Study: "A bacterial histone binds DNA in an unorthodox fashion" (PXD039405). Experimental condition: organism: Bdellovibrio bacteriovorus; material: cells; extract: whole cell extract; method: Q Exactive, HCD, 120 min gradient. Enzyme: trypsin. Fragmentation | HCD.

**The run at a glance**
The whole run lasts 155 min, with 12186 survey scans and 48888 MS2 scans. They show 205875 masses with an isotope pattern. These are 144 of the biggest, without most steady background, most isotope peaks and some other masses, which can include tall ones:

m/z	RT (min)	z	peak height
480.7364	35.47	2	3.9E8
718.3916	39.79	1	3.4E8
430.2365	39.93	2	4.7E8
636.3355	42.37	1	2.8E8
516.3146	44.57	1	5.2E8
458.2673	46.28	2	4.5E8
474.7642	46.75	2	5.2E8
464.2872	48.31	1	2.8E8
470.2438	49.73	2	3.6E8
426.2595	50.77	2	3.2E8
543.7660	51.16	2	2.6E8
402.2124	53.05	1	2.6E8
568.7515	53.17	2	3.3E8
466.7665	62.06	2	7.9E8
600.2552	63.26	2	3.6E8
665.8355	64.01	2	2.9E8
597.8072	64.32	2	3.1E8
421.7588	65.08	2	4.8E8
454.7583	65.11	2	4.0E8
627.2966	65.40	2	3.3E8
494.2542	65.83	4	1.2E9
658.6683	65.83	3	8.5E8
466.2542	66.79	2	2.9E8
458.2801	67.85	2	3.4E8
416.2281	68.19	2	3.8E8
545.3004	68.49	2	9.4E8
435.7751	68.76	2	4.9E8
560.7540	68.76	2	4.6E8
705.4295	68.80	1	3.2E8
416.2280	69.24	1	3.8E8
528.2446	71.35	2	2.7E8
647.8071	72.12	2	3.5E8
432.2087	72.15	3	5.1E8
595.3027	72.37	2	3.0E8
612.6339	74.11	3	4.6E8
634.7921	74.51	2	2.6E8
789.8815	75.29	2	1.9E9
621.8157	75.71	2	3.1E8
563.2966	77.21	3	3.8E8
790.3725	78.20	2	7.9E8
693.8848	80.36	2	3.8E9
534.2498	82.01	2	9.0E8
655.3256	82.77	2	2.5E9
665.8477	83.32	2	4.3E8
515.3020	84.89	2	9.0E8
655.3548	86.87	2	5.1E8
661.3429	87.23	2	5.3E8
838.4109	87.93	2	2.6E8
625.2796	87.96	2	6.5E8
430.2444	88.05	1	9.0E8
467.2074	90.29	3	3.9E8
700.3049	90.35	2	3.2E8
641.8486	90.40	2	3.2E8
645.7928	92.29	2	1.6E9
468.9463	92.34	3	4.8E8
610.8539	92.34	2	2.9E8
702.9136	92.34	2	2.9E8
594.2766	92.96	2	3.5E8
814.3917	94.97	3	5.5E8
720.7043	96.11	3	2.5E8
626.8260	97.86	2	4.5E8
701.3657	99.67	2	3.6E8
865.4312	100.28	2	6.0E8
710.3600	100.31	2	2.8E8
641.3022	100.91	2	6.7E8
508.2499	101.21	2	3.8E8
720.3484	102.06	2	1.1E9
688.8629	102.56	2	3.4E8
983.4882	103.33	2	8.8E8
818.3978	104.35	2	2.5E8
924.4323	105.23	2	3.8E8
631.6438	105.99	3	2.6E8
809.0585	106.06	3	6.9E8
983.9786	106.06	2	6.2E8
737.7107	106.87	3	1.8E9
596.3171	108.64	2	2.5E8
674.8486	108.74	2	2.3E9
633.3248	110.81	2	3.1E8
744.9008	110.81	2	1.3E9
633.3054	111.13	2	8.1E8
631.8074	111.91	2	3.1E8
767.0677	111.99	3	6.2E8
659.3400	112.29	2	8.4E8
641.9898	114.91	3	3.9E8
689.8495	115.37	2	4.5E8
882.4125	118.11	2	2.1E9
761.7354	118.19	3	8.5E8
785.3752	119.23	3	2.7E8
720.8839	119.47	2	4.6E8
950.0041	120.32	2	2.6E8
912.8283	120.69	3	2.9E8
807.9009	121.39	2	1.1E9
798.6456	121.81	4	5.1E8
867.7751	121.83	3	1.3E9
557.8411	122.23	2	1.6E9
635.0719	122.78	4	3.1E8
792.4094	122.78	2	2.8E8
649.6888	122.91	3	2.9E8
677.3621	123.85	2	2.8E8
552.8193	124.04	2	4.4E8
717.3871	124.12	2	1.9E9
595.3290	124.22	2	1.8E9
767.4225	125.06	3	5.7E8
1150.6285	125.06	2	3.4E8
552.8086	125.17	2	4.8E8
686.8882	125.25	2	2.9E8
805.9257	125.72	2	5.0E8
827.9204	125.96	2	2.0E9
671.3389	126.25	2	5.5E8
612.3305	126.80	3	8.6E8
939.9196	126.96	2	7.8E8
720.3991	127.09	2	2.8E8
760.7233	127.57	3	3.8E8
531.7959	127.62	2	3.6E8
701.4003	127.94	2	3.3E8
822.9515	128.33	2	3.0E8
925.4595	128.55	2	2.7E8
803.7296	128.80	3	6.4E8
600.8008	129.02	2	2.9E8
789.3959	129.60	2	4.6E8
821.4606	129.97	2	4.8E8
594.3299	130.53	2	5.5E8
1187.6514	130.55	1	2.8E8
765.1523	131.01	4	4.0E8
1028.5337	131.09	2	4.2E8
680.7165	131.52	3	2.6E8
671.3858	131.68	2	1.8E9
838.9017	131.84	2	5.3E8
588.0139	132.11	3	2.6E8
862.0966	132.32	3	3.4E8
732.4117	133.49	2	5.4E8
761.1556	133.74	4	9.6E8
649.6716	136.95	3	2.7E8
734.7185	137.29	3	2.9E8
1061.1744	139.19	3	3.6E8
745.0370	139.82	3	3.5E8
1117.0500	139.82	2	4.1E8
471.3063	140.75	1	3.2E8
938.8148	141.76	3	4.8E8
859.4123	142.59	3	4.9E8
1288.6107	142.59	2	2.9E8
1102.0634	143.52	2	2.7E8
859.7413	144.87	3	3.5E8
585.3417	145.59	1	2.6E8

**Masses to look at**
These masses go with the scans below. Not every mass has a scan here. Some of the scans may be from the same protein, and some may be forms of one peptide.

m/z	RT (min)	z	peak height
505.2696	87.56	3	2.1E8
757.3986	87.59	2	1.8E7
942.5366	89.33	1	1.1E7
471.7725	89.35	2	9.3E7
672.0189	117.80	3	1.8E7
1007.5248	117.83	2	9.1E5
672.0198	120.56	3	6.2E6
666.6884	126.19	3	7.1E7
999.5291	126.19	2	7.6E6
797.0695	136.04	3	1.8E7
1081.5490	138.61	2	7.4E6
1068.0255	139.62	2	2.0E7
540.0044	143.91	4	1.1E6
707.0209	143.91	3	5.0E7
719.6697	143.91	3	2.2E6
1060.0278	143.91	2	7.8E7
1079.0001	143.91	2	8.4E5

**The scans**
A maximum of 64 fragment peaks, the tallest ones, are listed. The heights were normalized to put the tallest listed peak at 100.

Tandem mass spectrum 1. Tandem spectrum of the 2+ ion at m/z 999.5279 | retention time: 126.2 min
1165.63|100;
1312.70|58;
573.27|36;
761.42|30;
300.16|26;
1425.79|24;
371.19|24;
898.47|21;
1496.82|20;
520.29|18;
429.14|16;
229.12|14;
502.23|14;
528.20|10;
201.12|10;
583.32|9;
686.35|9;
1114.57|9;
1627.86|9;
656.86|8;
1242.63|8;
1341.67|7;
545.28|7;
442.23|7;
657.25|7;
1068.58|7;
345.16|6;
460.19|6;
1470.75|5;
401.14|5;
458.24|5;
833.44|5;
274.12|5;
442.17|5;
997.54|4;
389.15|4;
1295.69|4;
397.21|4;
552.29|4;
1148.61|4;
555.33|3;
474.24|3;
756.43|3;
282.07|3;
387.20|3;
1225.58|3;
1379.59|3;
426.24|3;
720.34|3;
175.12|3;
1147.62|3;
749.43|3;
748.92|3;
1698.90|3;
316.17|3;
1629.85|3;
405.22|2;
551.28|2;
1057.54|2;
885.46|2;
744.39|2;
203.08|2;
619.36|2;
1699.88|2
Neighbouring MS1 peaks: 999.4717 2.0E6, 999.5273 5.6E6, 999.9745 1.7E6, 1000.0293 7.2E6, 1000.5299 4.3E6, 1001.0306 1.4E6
Best hit: DIAAMAIFPAVHPLTSTSR (prob. 0.99)
Annotated peaks: {"y_11": 1165.63, "y_12": 1312.70, "b_6": 573.27, "y_7": 761.42, "b_3": 300.16, "y_13": 1425.79, "b_4": 371.19, "y_8": 898.47, "y_14": 1496.82, "b_2": 229.12, "b_5": 502.23, "a_2": 201.12, "y_11++": 583.32, "b_7": 686.35, "y_15": 1627.86, "y_12++": 656.86, "a_6": 545.28, "y_10": 1068.58, "internal-AAMA": 345.16, "internal-AAM": 274.12, "y_9": 997.54, "y_11-NH3": 1148.61, "a_5": 474.24, "y_1": 175.12, "y_11-H2O": 1147.62, "y_14++": 748.92, "y_16": 1698.90, "internal-MAI": 316.17, "internal-PAVH": 405.22, "y_5": 551.28, "y_7-NH3": 744.39, "internal-AM": 203.08}

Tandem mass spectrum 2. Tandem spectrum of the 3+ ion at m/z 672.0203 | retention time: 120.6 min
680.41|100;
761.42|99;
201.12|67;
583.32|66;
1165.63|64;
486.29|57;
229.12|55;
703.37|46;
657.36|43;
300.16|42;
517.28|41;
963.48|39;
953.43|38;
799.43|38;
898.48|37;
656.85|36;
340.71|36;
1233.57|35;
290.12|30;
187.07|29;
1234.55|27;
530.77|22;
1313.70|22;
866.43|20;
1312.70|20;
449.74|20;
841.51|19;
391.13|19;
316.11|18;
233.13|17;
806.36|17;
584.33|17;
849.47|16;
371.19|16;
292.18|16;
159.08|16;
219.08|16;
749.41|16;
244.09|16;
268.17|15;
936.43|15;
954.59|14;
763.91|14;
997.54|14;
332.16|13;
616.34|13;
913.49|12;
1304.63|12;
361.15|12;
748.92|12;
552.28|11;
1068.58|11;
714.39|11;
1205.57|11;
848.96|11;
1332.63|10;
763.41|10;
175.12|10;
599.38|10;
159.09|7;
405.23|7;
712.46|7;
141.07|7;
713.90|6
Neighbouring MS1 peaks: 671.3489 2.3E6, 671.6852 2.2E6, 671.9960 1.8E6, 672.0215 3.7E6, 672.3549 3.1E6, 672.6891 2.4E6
Relative to scan 1, the neutral mass is about 16.00 Da heavier. Shared peaks include that scan's y_8, y_9, y_10, y_11, y_11++, y_12, y_12++ and y_14++.
Best hit: DIAAM(ox)AIFPAVHPLTSTSR (prob. 0.99)
Annotated peaks: {"y_7": 761.42, "a_2": 201.12, "y_11++": 583.32, "y_11": 1165.63, "b_2": 229.12, "y_12++ iso1": 657.36, "b_3": 300.16, "y_8": 898.48, "y_12++": 656.85, "internal-AAM(ox)": 290.12, "y_12 iso1": 1313.70, "y_12": 1312.70, "y_8++": 449.74, "b_4": 371.19, "y_14++ iso1": 749.41, "internal-PAV": 268.17, "y_9": 997.54, "internal-M(ox)AI": 332.16, "internal-AAM(ox)A": 361.15, "y_14++": 748.92, "y_10": 1068.58, "y_1": 175.12, "internal-PAVH": 405.23}

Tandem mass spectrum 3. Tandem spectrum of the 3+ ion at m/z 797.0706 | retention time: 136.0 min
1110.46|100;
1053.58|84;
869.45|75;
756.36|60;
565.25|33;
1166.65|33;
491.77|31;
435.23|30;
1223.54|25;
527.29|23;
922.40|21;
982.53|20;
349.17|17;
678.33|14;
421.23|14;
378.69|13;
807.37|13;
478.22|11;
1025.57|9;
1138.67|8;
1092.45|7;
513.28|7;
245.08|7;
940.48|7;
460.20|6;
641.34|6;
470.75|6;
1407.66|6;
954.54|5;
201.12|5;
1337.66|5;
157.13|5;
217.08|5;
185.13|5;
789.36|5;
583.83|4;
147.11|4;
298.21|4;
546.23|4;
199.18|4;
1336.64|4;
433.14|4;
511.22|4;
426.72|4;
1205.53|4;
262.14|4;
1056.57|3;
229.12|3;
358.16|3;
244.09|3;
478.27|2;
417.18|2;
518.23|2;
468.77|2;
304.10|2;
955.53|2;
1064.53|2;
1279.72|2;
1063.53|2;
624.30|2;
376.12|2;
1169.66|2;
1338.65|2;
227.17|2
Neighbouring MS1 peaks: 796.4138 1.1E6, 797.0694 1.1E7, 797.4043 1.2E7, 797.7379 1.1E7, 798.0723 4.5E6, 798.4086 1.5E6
Best hit: NRELQDIIAILGMDELSESDK (prob. 0.99)
Annotated peaks: {"y_10": 1110.46, "b_7": 869.45, "b_6": 756.36, "y_5": 565.25, "b_10": 1166.65, "b_8++": 491.77, "b_7++": 435.23, "y_11": 1223.54, "b_9++": 527.29, "y_8": 922.40, "b_8": 982.53, "y_3": 349.17, "y_6": 678.33, "b_6++": 378.69, "y_7": 807.37, "y_4": 478.22, "y_10-H2O": 1092.45, "b_4": 513.28, "internal-DE": 245.08, "y_4-H2O": 460.20, "b_5": 641.34, "y_13": 1407.66, "a_8": 954.54, "internal-LS": 201.12, "internal-IA-CO": 157.13, "internal-SE": 217.08, "internal-IA": 185.13, "y_7-H2O": 789.36, "b_10++": 583.83, "y_1": 147.11, "internal-IIA": 298.21, "internal-II-CO": 199.18, "internal-GMDE": 433.14, "b_7-NH3++": 426.72, "y_11-H2O": 1205.53, "y_2": 262.14, "internal-DI": 229.12, "internal-DEL": 358.16, "internal-QD": 244.09, "internal-LGMD": 417.18, "internal-GMD": 304.10, "b_19++": 1064.53, "internal-MDE": 376.12, "internal-II": 227.17}

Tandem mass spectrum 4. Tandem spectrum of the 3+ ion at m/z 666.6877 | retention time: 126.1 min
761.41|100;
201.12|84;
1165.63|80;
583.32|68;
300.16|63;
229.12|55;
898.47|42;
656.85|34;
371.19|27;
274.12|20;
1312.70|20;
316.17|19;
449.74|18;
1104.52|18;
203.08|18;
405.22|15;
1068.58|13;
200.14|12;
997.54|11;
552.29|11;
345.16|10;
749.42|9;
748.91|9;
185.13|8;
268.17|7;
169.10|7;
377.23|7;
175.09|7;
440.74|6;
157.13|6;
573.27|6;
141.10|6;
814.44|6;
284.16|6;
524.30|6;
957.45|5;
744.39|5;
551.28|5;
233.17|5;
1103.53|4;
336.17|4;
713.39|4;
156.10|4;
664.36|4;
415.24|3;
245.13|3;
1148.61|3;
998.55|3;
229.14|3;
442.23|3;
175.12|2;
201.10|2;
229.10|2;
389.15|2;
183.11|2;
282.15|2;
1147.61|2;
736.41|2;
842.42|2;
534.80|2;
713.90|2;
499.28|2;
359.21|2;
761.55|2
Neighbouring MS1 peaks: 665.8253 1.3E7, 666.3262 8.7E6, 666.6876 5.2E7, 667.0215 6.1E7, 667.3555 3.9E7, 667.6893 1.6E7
The same neutral mass as scan 1, in a different charge state and at about the same time. Recurring here: scan 1's y_8, y_9, y_10, y_11, y_11++, y_12, y_12++ and y_14++.
Best hit: DIAAMAIFPAVHPLTSTSR (prob. 0.99)
Annotated peaks: {"y_7": 761.41, "a_2": 201.12, "y_11": 1165.63, "y_11++": 583.32, "b_3": 300.16, "b_2": 229.12, "y_8": 898.47, "y_12++": 656.85, "b_4": 371.19, "internal-AAM": 274.12, "y_12": 1312.70, "internal-MAI": 316.17, "y_8++": 449.74, "internal-AM": 203.08, "internal-PAVH": 405.22, "y_10": 1068.58, "y_9": 997.54, "internal-AAMA": 345.16, "y_14++ iso1": 749.42, "y_14++": 748.91, "internal-IA": 185.13, "internal-PAV": 268.17, "internal-PA": 169.10, "internal-AM-CO": 175.09, "y_8-H2O++": 440.74, "internal-IA-CO": 157.13, "b_6": 573.27, "internal-PA-CO": 141.10, "y_15++": 814.44, "y_7-NH3": 744.39, "y_5": 551.28, "y_13++": 713.39, "y_6": 664.36, "y_2-NH3": 245.13, "y_11-NH3": 1148.61, "y_1": 175.12, "b_3-H2O": 282.15, "y_11-H2O": 1147.61, "y_10++": 534.80}

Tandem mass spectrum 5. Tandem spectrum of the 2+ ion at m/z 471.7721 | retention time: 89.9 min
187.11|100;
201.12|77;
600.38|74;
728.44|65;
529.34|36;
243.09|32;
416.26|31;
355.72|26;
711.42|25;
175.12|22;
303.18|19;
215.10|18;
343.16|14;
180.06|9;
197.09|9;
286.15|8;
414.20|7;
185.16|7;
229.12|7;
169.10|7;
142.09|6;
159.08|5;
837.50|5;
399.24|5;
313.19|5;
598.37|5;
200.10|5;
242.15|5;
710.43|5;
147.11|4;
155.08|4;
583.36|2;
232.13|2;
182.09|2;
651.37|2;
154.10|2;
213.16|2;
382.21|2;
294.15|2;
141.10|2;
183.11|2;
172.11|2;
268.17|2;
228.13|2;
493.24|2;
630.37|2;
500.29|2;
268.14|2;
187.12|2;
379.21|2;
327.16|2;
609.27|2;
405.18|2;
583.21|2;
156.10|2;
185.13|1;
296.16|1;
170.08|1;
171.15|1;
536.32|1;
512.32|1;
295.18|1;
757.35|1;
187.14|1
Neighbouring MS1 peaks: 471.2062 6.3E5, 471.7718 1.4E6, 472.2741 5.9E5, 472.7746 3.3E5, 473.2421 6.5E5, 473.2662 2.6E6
Best hit: DVQALLQR (prob. 0.99)
Annotated peaks: {"a_2": 187.11, "y_5": 600.38, "y_6": 728.44, "y_4": 529.34, "y_3": 416.26, "y_6-NH3": 711.42, "y_1": 175.12, "y_2": 303.18, "b_2": 215.10, "b_3": 343.16, "b_2-H2O": 197.09, "y_2-NH3": 286.15, "b_4": 414.20, "y_3-NH3": 399.24, "internal-QAL": 313.19, "internal-QA": 200.10, "internal-LQ": 242.15, "internal-QA-CO": 172.11, "internal-VQ": 228.13, "internal-AL": 185.13, "y_4-NH3": 512.32}

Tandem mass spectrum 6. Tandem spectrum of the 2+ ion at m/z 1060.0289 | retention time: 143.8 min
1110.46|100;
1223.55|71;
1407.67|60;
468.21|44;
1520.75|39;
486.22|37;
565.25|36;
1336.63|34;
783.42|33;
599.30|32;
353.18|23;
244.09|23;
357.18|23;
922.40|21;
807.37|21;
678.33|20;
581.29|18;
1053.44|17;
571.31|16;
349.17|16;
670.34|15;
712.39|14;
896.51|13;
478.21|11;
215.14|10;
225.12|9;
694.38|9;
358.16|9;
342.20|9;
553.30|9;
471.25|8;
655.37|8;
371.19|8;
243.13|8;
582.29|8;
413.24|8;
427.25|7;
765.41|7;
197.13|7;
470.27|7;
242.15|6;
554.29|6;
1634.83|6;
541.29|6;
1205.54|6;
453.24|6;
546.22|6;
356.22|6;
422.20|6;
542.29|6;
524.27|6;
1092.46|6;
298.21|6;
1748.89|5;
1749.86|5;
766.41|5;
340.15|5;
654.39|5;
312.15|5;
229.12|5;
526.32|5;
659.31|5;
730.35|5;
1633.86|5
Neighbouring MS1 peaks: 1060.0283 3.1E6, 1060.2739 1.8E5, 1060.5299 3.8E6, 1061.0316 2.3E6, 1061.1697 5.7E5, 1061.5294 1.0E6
Against scan 3, the neutral mass is about 270.15 Da lighter. The peaks in common include that scan's y_4, y_5, y_6, y_7, y_8, y_10, y_11 and y_13. Shifted by that mass: scan 3's b_4 to 243.13 (b_2 here), b_5 to 371.19 (b_3 here), b_6 to 486.22 (b_4 here), b_7 to 599.30 (b_5 here), b_8 to 712.39 (b_6 here).
Best hit: ELQDIIAILGMDELSESDK (prob. 0.99)
Annotated peaks: {"y_10": 1110.46, "y_11": 1223.55, "y_13": 1407.67, "b_4-H2O": 468.21, "y_14": 1520.75, "b_4": 486.22, "y_5": 565.25, "y_12": 1336.63, "b_7": 783.42, "b_5": 599.30, "b_3-H2O": 353.18, "internal-QD": 244.09, "internal-LQD": 357.18, "y_8": 922.40, "y_7": 807.37, "y_6": 678.33, "b_5-H2O": 581.29, "y_9": 1053.44, "a_5": 571.31, "y_3": 349.17, "b_6": 712.39, "b_8": 896.51, "y_4": 478.21, "a_2": 215.14, "b_2-H2O": 225.12, "b_6-H2O": 694.38, "internal-DII": 342.20, "b_3": 371.19, "b_2": 243.13, "internal-DIIA": 413.24, "b_7-H2O": 765.41, "internal-LQ": 242.15, "y_11-H2O": 1205.54, "y_10-H2O": 1092.46, "internal-IIA": 298.21, "internal-DI": 229.12}

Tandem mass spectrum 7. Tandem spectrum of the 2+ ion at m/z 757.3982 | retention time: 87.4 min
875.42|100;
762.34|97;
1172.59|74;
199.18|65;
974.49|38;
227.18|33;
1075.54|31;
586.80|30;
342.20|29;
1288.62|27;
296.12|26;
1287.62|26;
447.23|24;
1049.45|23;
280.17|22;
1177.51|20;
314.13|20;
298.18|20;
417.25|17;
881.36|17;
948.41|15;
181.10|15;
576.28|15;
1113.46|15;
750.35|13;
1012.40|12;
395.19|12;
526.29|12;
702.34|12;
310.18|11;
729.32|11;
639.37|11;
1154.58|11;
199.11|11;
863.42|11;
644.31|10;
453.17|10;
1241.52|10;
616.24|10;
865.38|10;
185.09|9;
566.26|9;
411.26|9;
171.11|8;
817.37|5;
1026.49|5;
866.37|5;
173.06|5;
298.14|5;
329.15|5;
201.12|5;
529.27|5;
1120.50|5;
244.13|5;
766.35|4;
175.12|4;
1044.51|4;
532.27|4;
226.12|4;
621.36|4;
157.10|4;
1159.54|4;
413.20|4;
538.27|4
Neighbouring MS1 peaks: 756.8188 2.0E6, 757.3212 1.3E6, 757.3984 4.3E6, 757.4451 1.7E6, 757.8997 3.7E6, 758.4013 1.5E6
Best hit: LLDPTVIGEEHYK (prob. 0.99)
Annotated peaks: {"y_7": 875.42, "y_6": 762.34, "y_10": 1172.59, "a_2": 199.18, "y_8": 974.49, "b_2": 227.18, "y_9": 1075.54, "y_10++": 586.80, "b_3": 342.20, "y_11 iso1": 1288.62, "internal-DPT-H2O": 296.12, "y_11": 1287.62, "y_3": 447.23, "internal-PTV-H2O": 280.17, "internal-DPT": 314.13, "internal-PTV": 298.18, "internal-PT-H2O": 181.10, "y_4": 576.28, "y_2": 310.18, "b_6": 639.37, "y_10-H2O": 1154.58, "internal-PT": 199.11, "y_11++": 644.31, "internal-GEEH": 453.17, "internal-PTVI": 411.26, "internal-IG": 171.11, "internal-TV": 201.12, "y_9-H2O++": 529.27, "b_6-H2O": 621.36, "internal-DPTV": 413.20, "y_9++": 538.27}
Another precursor seems to contribute: DGVGATM(ox)DSMDLER [z=2] - b_2 173.06, y_1 175.12, b_4 329.15, y_3 417.25, y_4 532.27, y_6 750.35, y_7 865.38, y_8 1012.40, y_9 1113.46

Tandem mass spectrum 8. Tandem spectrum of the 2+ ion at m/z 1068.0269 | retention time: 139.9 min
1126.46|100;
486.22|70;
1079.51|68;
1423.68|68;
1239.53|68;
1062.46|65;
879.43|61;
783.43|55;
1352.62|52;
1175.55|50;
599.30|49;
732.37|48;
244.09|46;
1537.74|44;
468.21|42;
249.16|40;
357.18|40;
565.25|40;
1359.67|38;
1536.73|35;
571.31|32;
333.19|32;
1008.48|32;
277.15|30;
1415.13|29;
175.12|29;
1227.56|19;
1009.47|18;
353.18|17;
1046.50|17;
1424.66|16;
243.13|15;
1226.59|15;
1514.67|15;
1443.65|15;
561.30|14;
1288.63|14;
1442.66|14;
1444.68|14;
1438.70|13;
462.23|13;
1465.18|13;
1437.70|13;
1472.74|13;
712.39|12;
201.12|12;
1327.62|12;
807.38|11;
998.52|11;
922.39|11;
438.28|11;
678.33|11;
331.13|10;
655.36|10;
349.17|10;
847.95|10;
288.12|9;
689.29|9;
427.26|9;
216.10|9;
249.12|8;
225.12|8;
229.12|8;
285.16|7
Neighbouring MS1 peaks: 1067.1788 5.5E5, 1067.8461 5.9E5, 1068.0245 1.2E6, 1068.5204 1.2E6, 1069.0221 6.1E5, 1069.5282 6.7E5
Against scan 6, this peptide measures about 16.00 Da heavier. Recurring here: scan 6's b_5, b_6, b_7, y_3, y_5, y_6, y_7 and y_8. Moved by the same mass: that scan's y_10 to 1126.46, y_11 to 1239.53, y_12 to 1352.62, y_13 to 1423.68, y_14 to 1536.73.
Best hit: ELQDIIAILGM(ox)DELSESDK (prob. 0.99)
Annotated peaks: {"y_10": 1126.46, "b_4": 486.22, "y_13": 1423.68, "y_11": 1239.53, "y_10-CH4SO": 1062.46, "b_7": 783.43, "y_12": 1352.62, "y_11-CH4SO": 1175.55, "b_5": 599.30, "y_14 iso1": 1537.74, "b_4-H2O": 468.21, "internal-LQD": 357.18, "y_5": 565.25, "y_13-CH4SO": 1359.67, "y_14": 1536.73, "a_5": 571.31, "b_3-H2O": 353.18, "b_2": 243.13, "y_12-CH4SO": 1288.63, "y_14-CH4SO": 1472.74, "b_6": 712.39, "y_7": 807.38, "y_8": 922.39, "y_6": 678.33, "y_3": 349.17, "b_2-H2O": 225.12}

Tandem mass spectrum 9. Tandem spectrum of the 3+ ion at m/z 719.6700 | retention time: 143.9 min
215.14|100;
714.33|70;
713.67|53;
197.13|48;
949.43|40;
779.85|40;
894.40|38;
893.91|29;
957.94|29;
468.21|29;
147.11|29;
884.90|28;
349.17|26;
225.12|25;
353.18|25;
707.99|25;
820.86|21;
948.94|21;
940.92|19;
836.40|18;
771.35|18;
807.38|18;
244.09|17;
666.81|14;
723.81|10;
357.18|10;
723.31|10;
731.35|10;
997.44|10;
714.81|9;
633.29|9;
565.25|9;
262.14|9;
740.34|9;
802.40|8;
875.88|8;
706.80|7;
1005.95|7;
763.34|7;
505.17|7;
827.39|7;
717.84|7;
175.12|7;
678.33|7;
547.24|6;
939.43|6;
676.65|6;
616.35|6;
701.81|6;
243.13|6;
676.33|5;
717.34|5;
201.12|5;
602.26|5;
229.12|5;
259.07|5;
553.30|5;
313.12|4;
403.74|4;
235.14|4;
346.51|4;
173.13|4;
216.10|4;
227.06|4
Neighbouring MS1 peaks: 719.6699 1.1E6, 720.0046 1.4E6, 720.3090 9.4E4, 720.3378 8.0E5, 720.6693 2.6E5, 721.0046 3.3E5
Against scan 6, the neutral mass is about 37.94 Da heavier. The peaks in common include scan 6's b_2, y_3, y_5, y_6 and y_7.
Best hit: ELQDIIAILGMDELSESDK plus a calcium ion in place of two protons (+37.947 Da), site not determined (prob. 0.90)
Annotated peaks: {"a_2": 215.14, "parent-H2O+++": 713.67, "y_17-NH3++": 949.43, "y_14++": 779.85, "y_16++ iso1": 894.40, "y_16++": 893.91, "y_17++": 957.94, "b_4-H2O": 468.21, "y_1": 147.11, "y_16-H2O++": 884.90, "y_3": 349.17, "b_2-H2O": 225.12, "b_3-H2O": 353.18, "y_17-H2O++": 948.94, "y_15++": 836.40, "y_14-NH3++": 771.35, "y_7": 807.38, "internal-QD": 244.09, "y_13++ iso1": 723.81, "internal-LQD": 357.18, "y_13++": 723.31, "y_13-NH3++": 714.81, "y_5": 565.25, "y_2": 262.14, "y_15-H2O++": 827.39, "y_6": 678.33, "y_5-H2O": 547.24, "b_2": 243.13, "internal-LS": 201.12, "internal-DI": 229.12, "internal-LS-CO": 173.13, "internal-QD-CO": 216.10}

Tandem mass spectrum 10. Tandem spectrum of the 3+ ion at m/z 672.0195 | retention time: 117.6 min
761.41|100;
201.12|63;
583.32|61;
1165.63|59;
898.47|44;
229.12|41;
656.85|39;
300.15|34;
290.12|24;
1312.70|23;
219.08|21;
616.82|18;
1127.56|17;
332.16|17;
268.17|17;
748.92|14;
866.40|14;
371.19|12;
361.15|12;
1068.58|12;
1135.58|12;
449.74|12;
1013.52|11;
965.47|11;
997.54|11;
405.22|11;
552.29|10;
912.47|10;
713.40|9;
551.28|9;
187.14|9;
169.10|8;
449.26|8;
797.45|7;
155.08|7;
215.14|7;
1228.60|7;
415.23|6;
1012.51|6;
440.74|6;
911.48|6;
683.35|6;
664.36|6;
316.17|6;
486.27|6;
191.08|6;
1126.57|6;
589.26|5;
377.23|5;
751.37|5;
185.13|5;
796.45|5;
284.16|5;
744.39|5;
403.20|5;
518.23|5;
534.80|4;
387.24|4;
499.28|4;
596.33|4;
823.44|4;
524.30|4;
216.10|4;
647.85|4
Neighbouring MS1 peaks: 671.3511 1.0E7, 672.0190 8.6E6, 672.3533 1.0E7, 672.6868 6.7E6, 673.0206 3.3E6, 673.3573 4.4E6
The same precursor as scan 2, but 3 min earlier. Recurring here: that scan's y_8++, y_9, y_10, y_11, y_11++, y_12, y_12++ and y_14++.
Best hit: DIAAM(ox)AIFPAVHPLTSTSR (prob. 0.99)
Annotated peaks: {"y_7": 761.41, "a_2": 201.12, "y_11++": 583.32, "y_11": 1165.63, "y_8": 898.47, "b_2": 229.12, "y_12++": 656.85, "b_3": 300.15, "internal-AAM(ox)": 290.12, "y_12": 1312.70, "internal-AM(ox)": 219.08, "internal-M(ox)AI": 332.16, "internal-PAV": 268.17, "y_14++": 748.92, "b_4": 371.19, "internal-AAM(ox)A": 361.15, "y_10": 1068.58, "y_8++": 449.74, "y_9": 997.54, "internal-PAVH": 405.22, "y_13++": 713.40, "y_5": 551.28, "internal-LT-CO": 187.14, "internal-PA": 169.10, "internal-LT": 215.14, "internal-FPAV": 415.23, "y_8-H2O++": 440.74, "y_6": 664.36, "internal-FPA": 316.17, "internal-AM(ox)-CO": 191.08, "b_6": 589.26, "internal-IA": 185.13, "y_7-NH3": 744.39, "internal-IAAM(ox)": 403.20, "b_5": 518.23, "y_10++": 534.80, "y_9++": 499.28, "y_12-H2O++": 647.85}

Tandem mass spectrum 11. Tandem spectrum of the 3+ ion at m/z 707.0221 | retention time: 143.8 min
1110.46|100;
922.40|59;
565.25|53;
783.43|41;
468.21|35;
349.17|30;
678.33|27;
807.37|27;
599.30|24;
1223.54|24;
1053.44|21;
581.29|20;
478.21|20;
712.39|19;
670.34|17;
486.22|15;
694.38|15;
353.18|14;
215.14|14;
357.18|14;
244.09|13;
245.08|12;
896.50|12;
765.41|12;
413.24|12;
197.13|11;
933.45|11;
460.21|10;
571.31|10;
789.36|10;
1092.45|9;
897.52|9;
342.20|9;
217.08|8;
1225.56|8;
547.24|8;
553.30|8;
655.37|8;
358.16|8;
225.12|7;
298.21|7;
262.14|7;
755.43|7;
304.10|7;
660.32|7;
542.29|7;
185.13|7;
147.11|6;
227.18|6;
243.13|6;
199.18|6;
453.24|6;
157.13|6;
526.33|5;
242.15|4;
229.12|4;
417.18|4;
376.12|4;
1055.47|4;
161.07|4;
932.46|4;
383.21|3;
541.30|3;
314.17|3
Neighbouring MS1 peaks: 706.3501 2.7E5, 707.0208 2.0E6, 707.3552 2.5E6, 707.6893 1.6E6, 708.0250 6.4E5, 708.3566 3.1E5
Same neutral mass as scan 6, in a different charge state and at about the same time. Shared peaks include scan 6's y_4, y_5, y_6, y_7, y_8, y_9, y_10 and y_11.
Best hit: ELQDIIAILGMDELSESDK (prob. 0.99)
Annotated peaks: {"y_10": 1110.46, "y_8": 922.40, "y_5": 565.25, "b_7": 783.43, "b_4-H2O": 468.21, "y_3": 349.17, "y_6": 678.33, "y_7": 807.37, "b_5": 599.30, "y_11": 1223.54, "y_9": 1053.44, "b_5-H2O": 581.29, "y_4": 478.21, "b_6": 712.39, "b_4": 486.22, "b_6-H2O": 694.38, "b_3-H2O": 353.18, "a_2": 215.14, "internal-LQD": 357.18, "internal-QD": 244.09, "internal-DE": 245.08, "b_7-H2O": 765.41, "internal-DIIA": 413.24, "y_4-H2O": 460.21, "y_7-H2O": 789.36, "y_10-H2O": 1092.45, "internal-DII": 342.20, "internal-SE": 217.08, "y_5-H2O": 547.24, "b_2-H2O": 225.12, "internal-IIA": 298.21, "y_2": 262.14, "a_7": 755.43, "internal-GMD": 304.10, "y_6-H2O": 660.32, "internal-IA": 185.13, "y_1": 147.11, "internal-II": 227.18, "b_2": 243.13, "internal-II-CO": 199.18, "internal-IA-CO": 157.13, "internal-LQ": 242.15, "internal-DI": 229.12, "internal-LGMD": 417.18, "internal-MDE": 376.12}

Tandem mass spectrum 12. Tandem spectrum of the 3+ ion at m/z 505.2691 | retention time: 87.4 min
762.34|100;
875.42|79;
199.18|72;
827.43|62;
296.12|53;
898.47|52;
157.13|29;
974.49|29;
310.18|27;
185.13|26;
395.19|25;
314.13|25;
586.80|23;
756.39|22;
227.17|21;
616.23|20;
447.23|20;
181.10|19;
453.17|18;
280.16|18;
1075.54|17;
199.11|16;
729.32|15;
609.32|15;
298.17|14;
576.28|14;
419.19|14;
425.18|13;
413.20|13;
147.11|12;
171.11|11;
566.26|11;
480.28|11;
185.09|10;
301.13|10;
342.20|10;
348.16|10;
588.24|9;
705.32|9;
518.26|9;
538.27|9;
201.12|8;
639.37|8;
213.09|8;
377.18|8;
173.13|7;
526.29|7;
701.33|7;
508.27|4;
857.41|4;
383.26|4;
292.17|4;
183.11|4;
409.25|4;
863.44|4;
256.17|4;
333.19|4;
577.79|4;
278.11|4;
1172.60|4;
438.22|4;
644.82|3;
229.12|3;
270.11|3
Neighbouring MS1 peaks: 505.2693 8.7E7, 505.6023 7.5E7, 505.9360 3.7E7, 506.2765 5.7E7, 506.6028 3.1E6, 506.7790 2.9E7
The same neutral mass as scan 7, at another charge and at about the same time. Recurring here: scan 7's y_3, y_4, y_6, y_7, y_8, y_9, y_10 and y_10++.
Best hit: LLDPTVIGEEHYK (prob. 0.99)
Annotated peaks: {"y_6": 762.34, "y_7": 875.42, "a_2": 199.18, "internal-DPT-H2O": 296.12, "y_8": 974.49, "y_2": 310.18, "internal-DPT": 314.13, "y_10++": 586.80, "b_2": 227.17, "y_3": 447.23, "internal-PT-H2O": 181.10, "internal-GEEH": 453.17, "internal-PTV-H2O": 280.16, "y_9": 1075.54, "internal-PT": 199.11, "internal-PTV": 298.17, "y_4": 576.28, "internal-DPTV": 413.20, "y_1": 147.11, "internal-IG": 171.11, "internal-DP-CO": 185.09, "internal-HY": 301.13, "b_3": 342.20, "y_5": 705.32, "internal-TV": 201.12, "b_6": 639.37, "internal-DP": 213.09, "internal-TV-CO": 173.13, "y_7-H2O": 857.41, "y_2-H2O": 292.17, "internal-TV-H2O": 183.11, "y_10-H2O++": 577.79, "y_10": 1172.60, "y_7++": 438.22, "internal-LD": 229.12}

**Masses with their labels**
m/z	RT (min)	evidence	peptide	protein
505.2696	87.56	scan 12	LLDPTVIGEEHYK	atpD
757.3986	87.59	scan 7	LLDPTVIGEEHYK	atpD
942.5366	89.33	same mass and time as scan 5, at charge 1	DVQALLQR	atpD
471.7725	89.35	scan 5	DVQALLQR	atpD
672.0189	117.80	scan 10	DIAAM(ox)AIFPAVHPLTSTSR	atpD
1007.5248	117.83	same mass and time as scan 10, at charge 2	DIAAM(ox)AIFPAVHPLTSTSR	atpD
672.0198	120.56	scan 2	DIAAM(ox)AIFPAVHPLTSTSR	atpD
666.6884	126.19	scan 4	DIAAMAIFPAVHPLTSTSR	atpD
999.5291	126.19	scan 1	DIAAMAIFPAVHPLTSTSR	atpD
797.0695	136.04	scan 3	NRELQDIIAILGMDELSESDK	atpD
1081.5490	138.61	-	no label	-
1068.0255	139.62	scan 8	ELQDIIAILGM(ox)DELSESDK	atpD
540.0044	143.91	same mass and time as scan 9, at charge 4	ELQDIIAILGMDELSESDK + a calcium ion in place of two protons (+37.947 Da) (site open)	atpD
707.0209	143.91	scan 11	ELQDIIAILGMDELSESDK	atpD
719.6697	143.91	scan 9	ELQDIIAILGMDELSESDK plus a calcium ion in place of two protons (+37.947 Da), site not determined	atpD
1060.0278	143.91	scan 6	ELQDIIAILGMDELSESDK	atpD
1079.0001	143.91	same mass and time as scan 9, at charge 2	ELQDIIAILGMDELSESDK, carrying a calcium ion in place of two protons (+37.947 Da) at an undetermined site	atpD

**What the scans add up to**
- Scans 1, 2, 3, 4, 5, 6, 7, 8, 9, 10, 11 and 12: 5 peptides of ATP synthase subunit beta (atpD, Q6MGM7). These scans cover residues 331-362 and 366-394 of its 468 residues.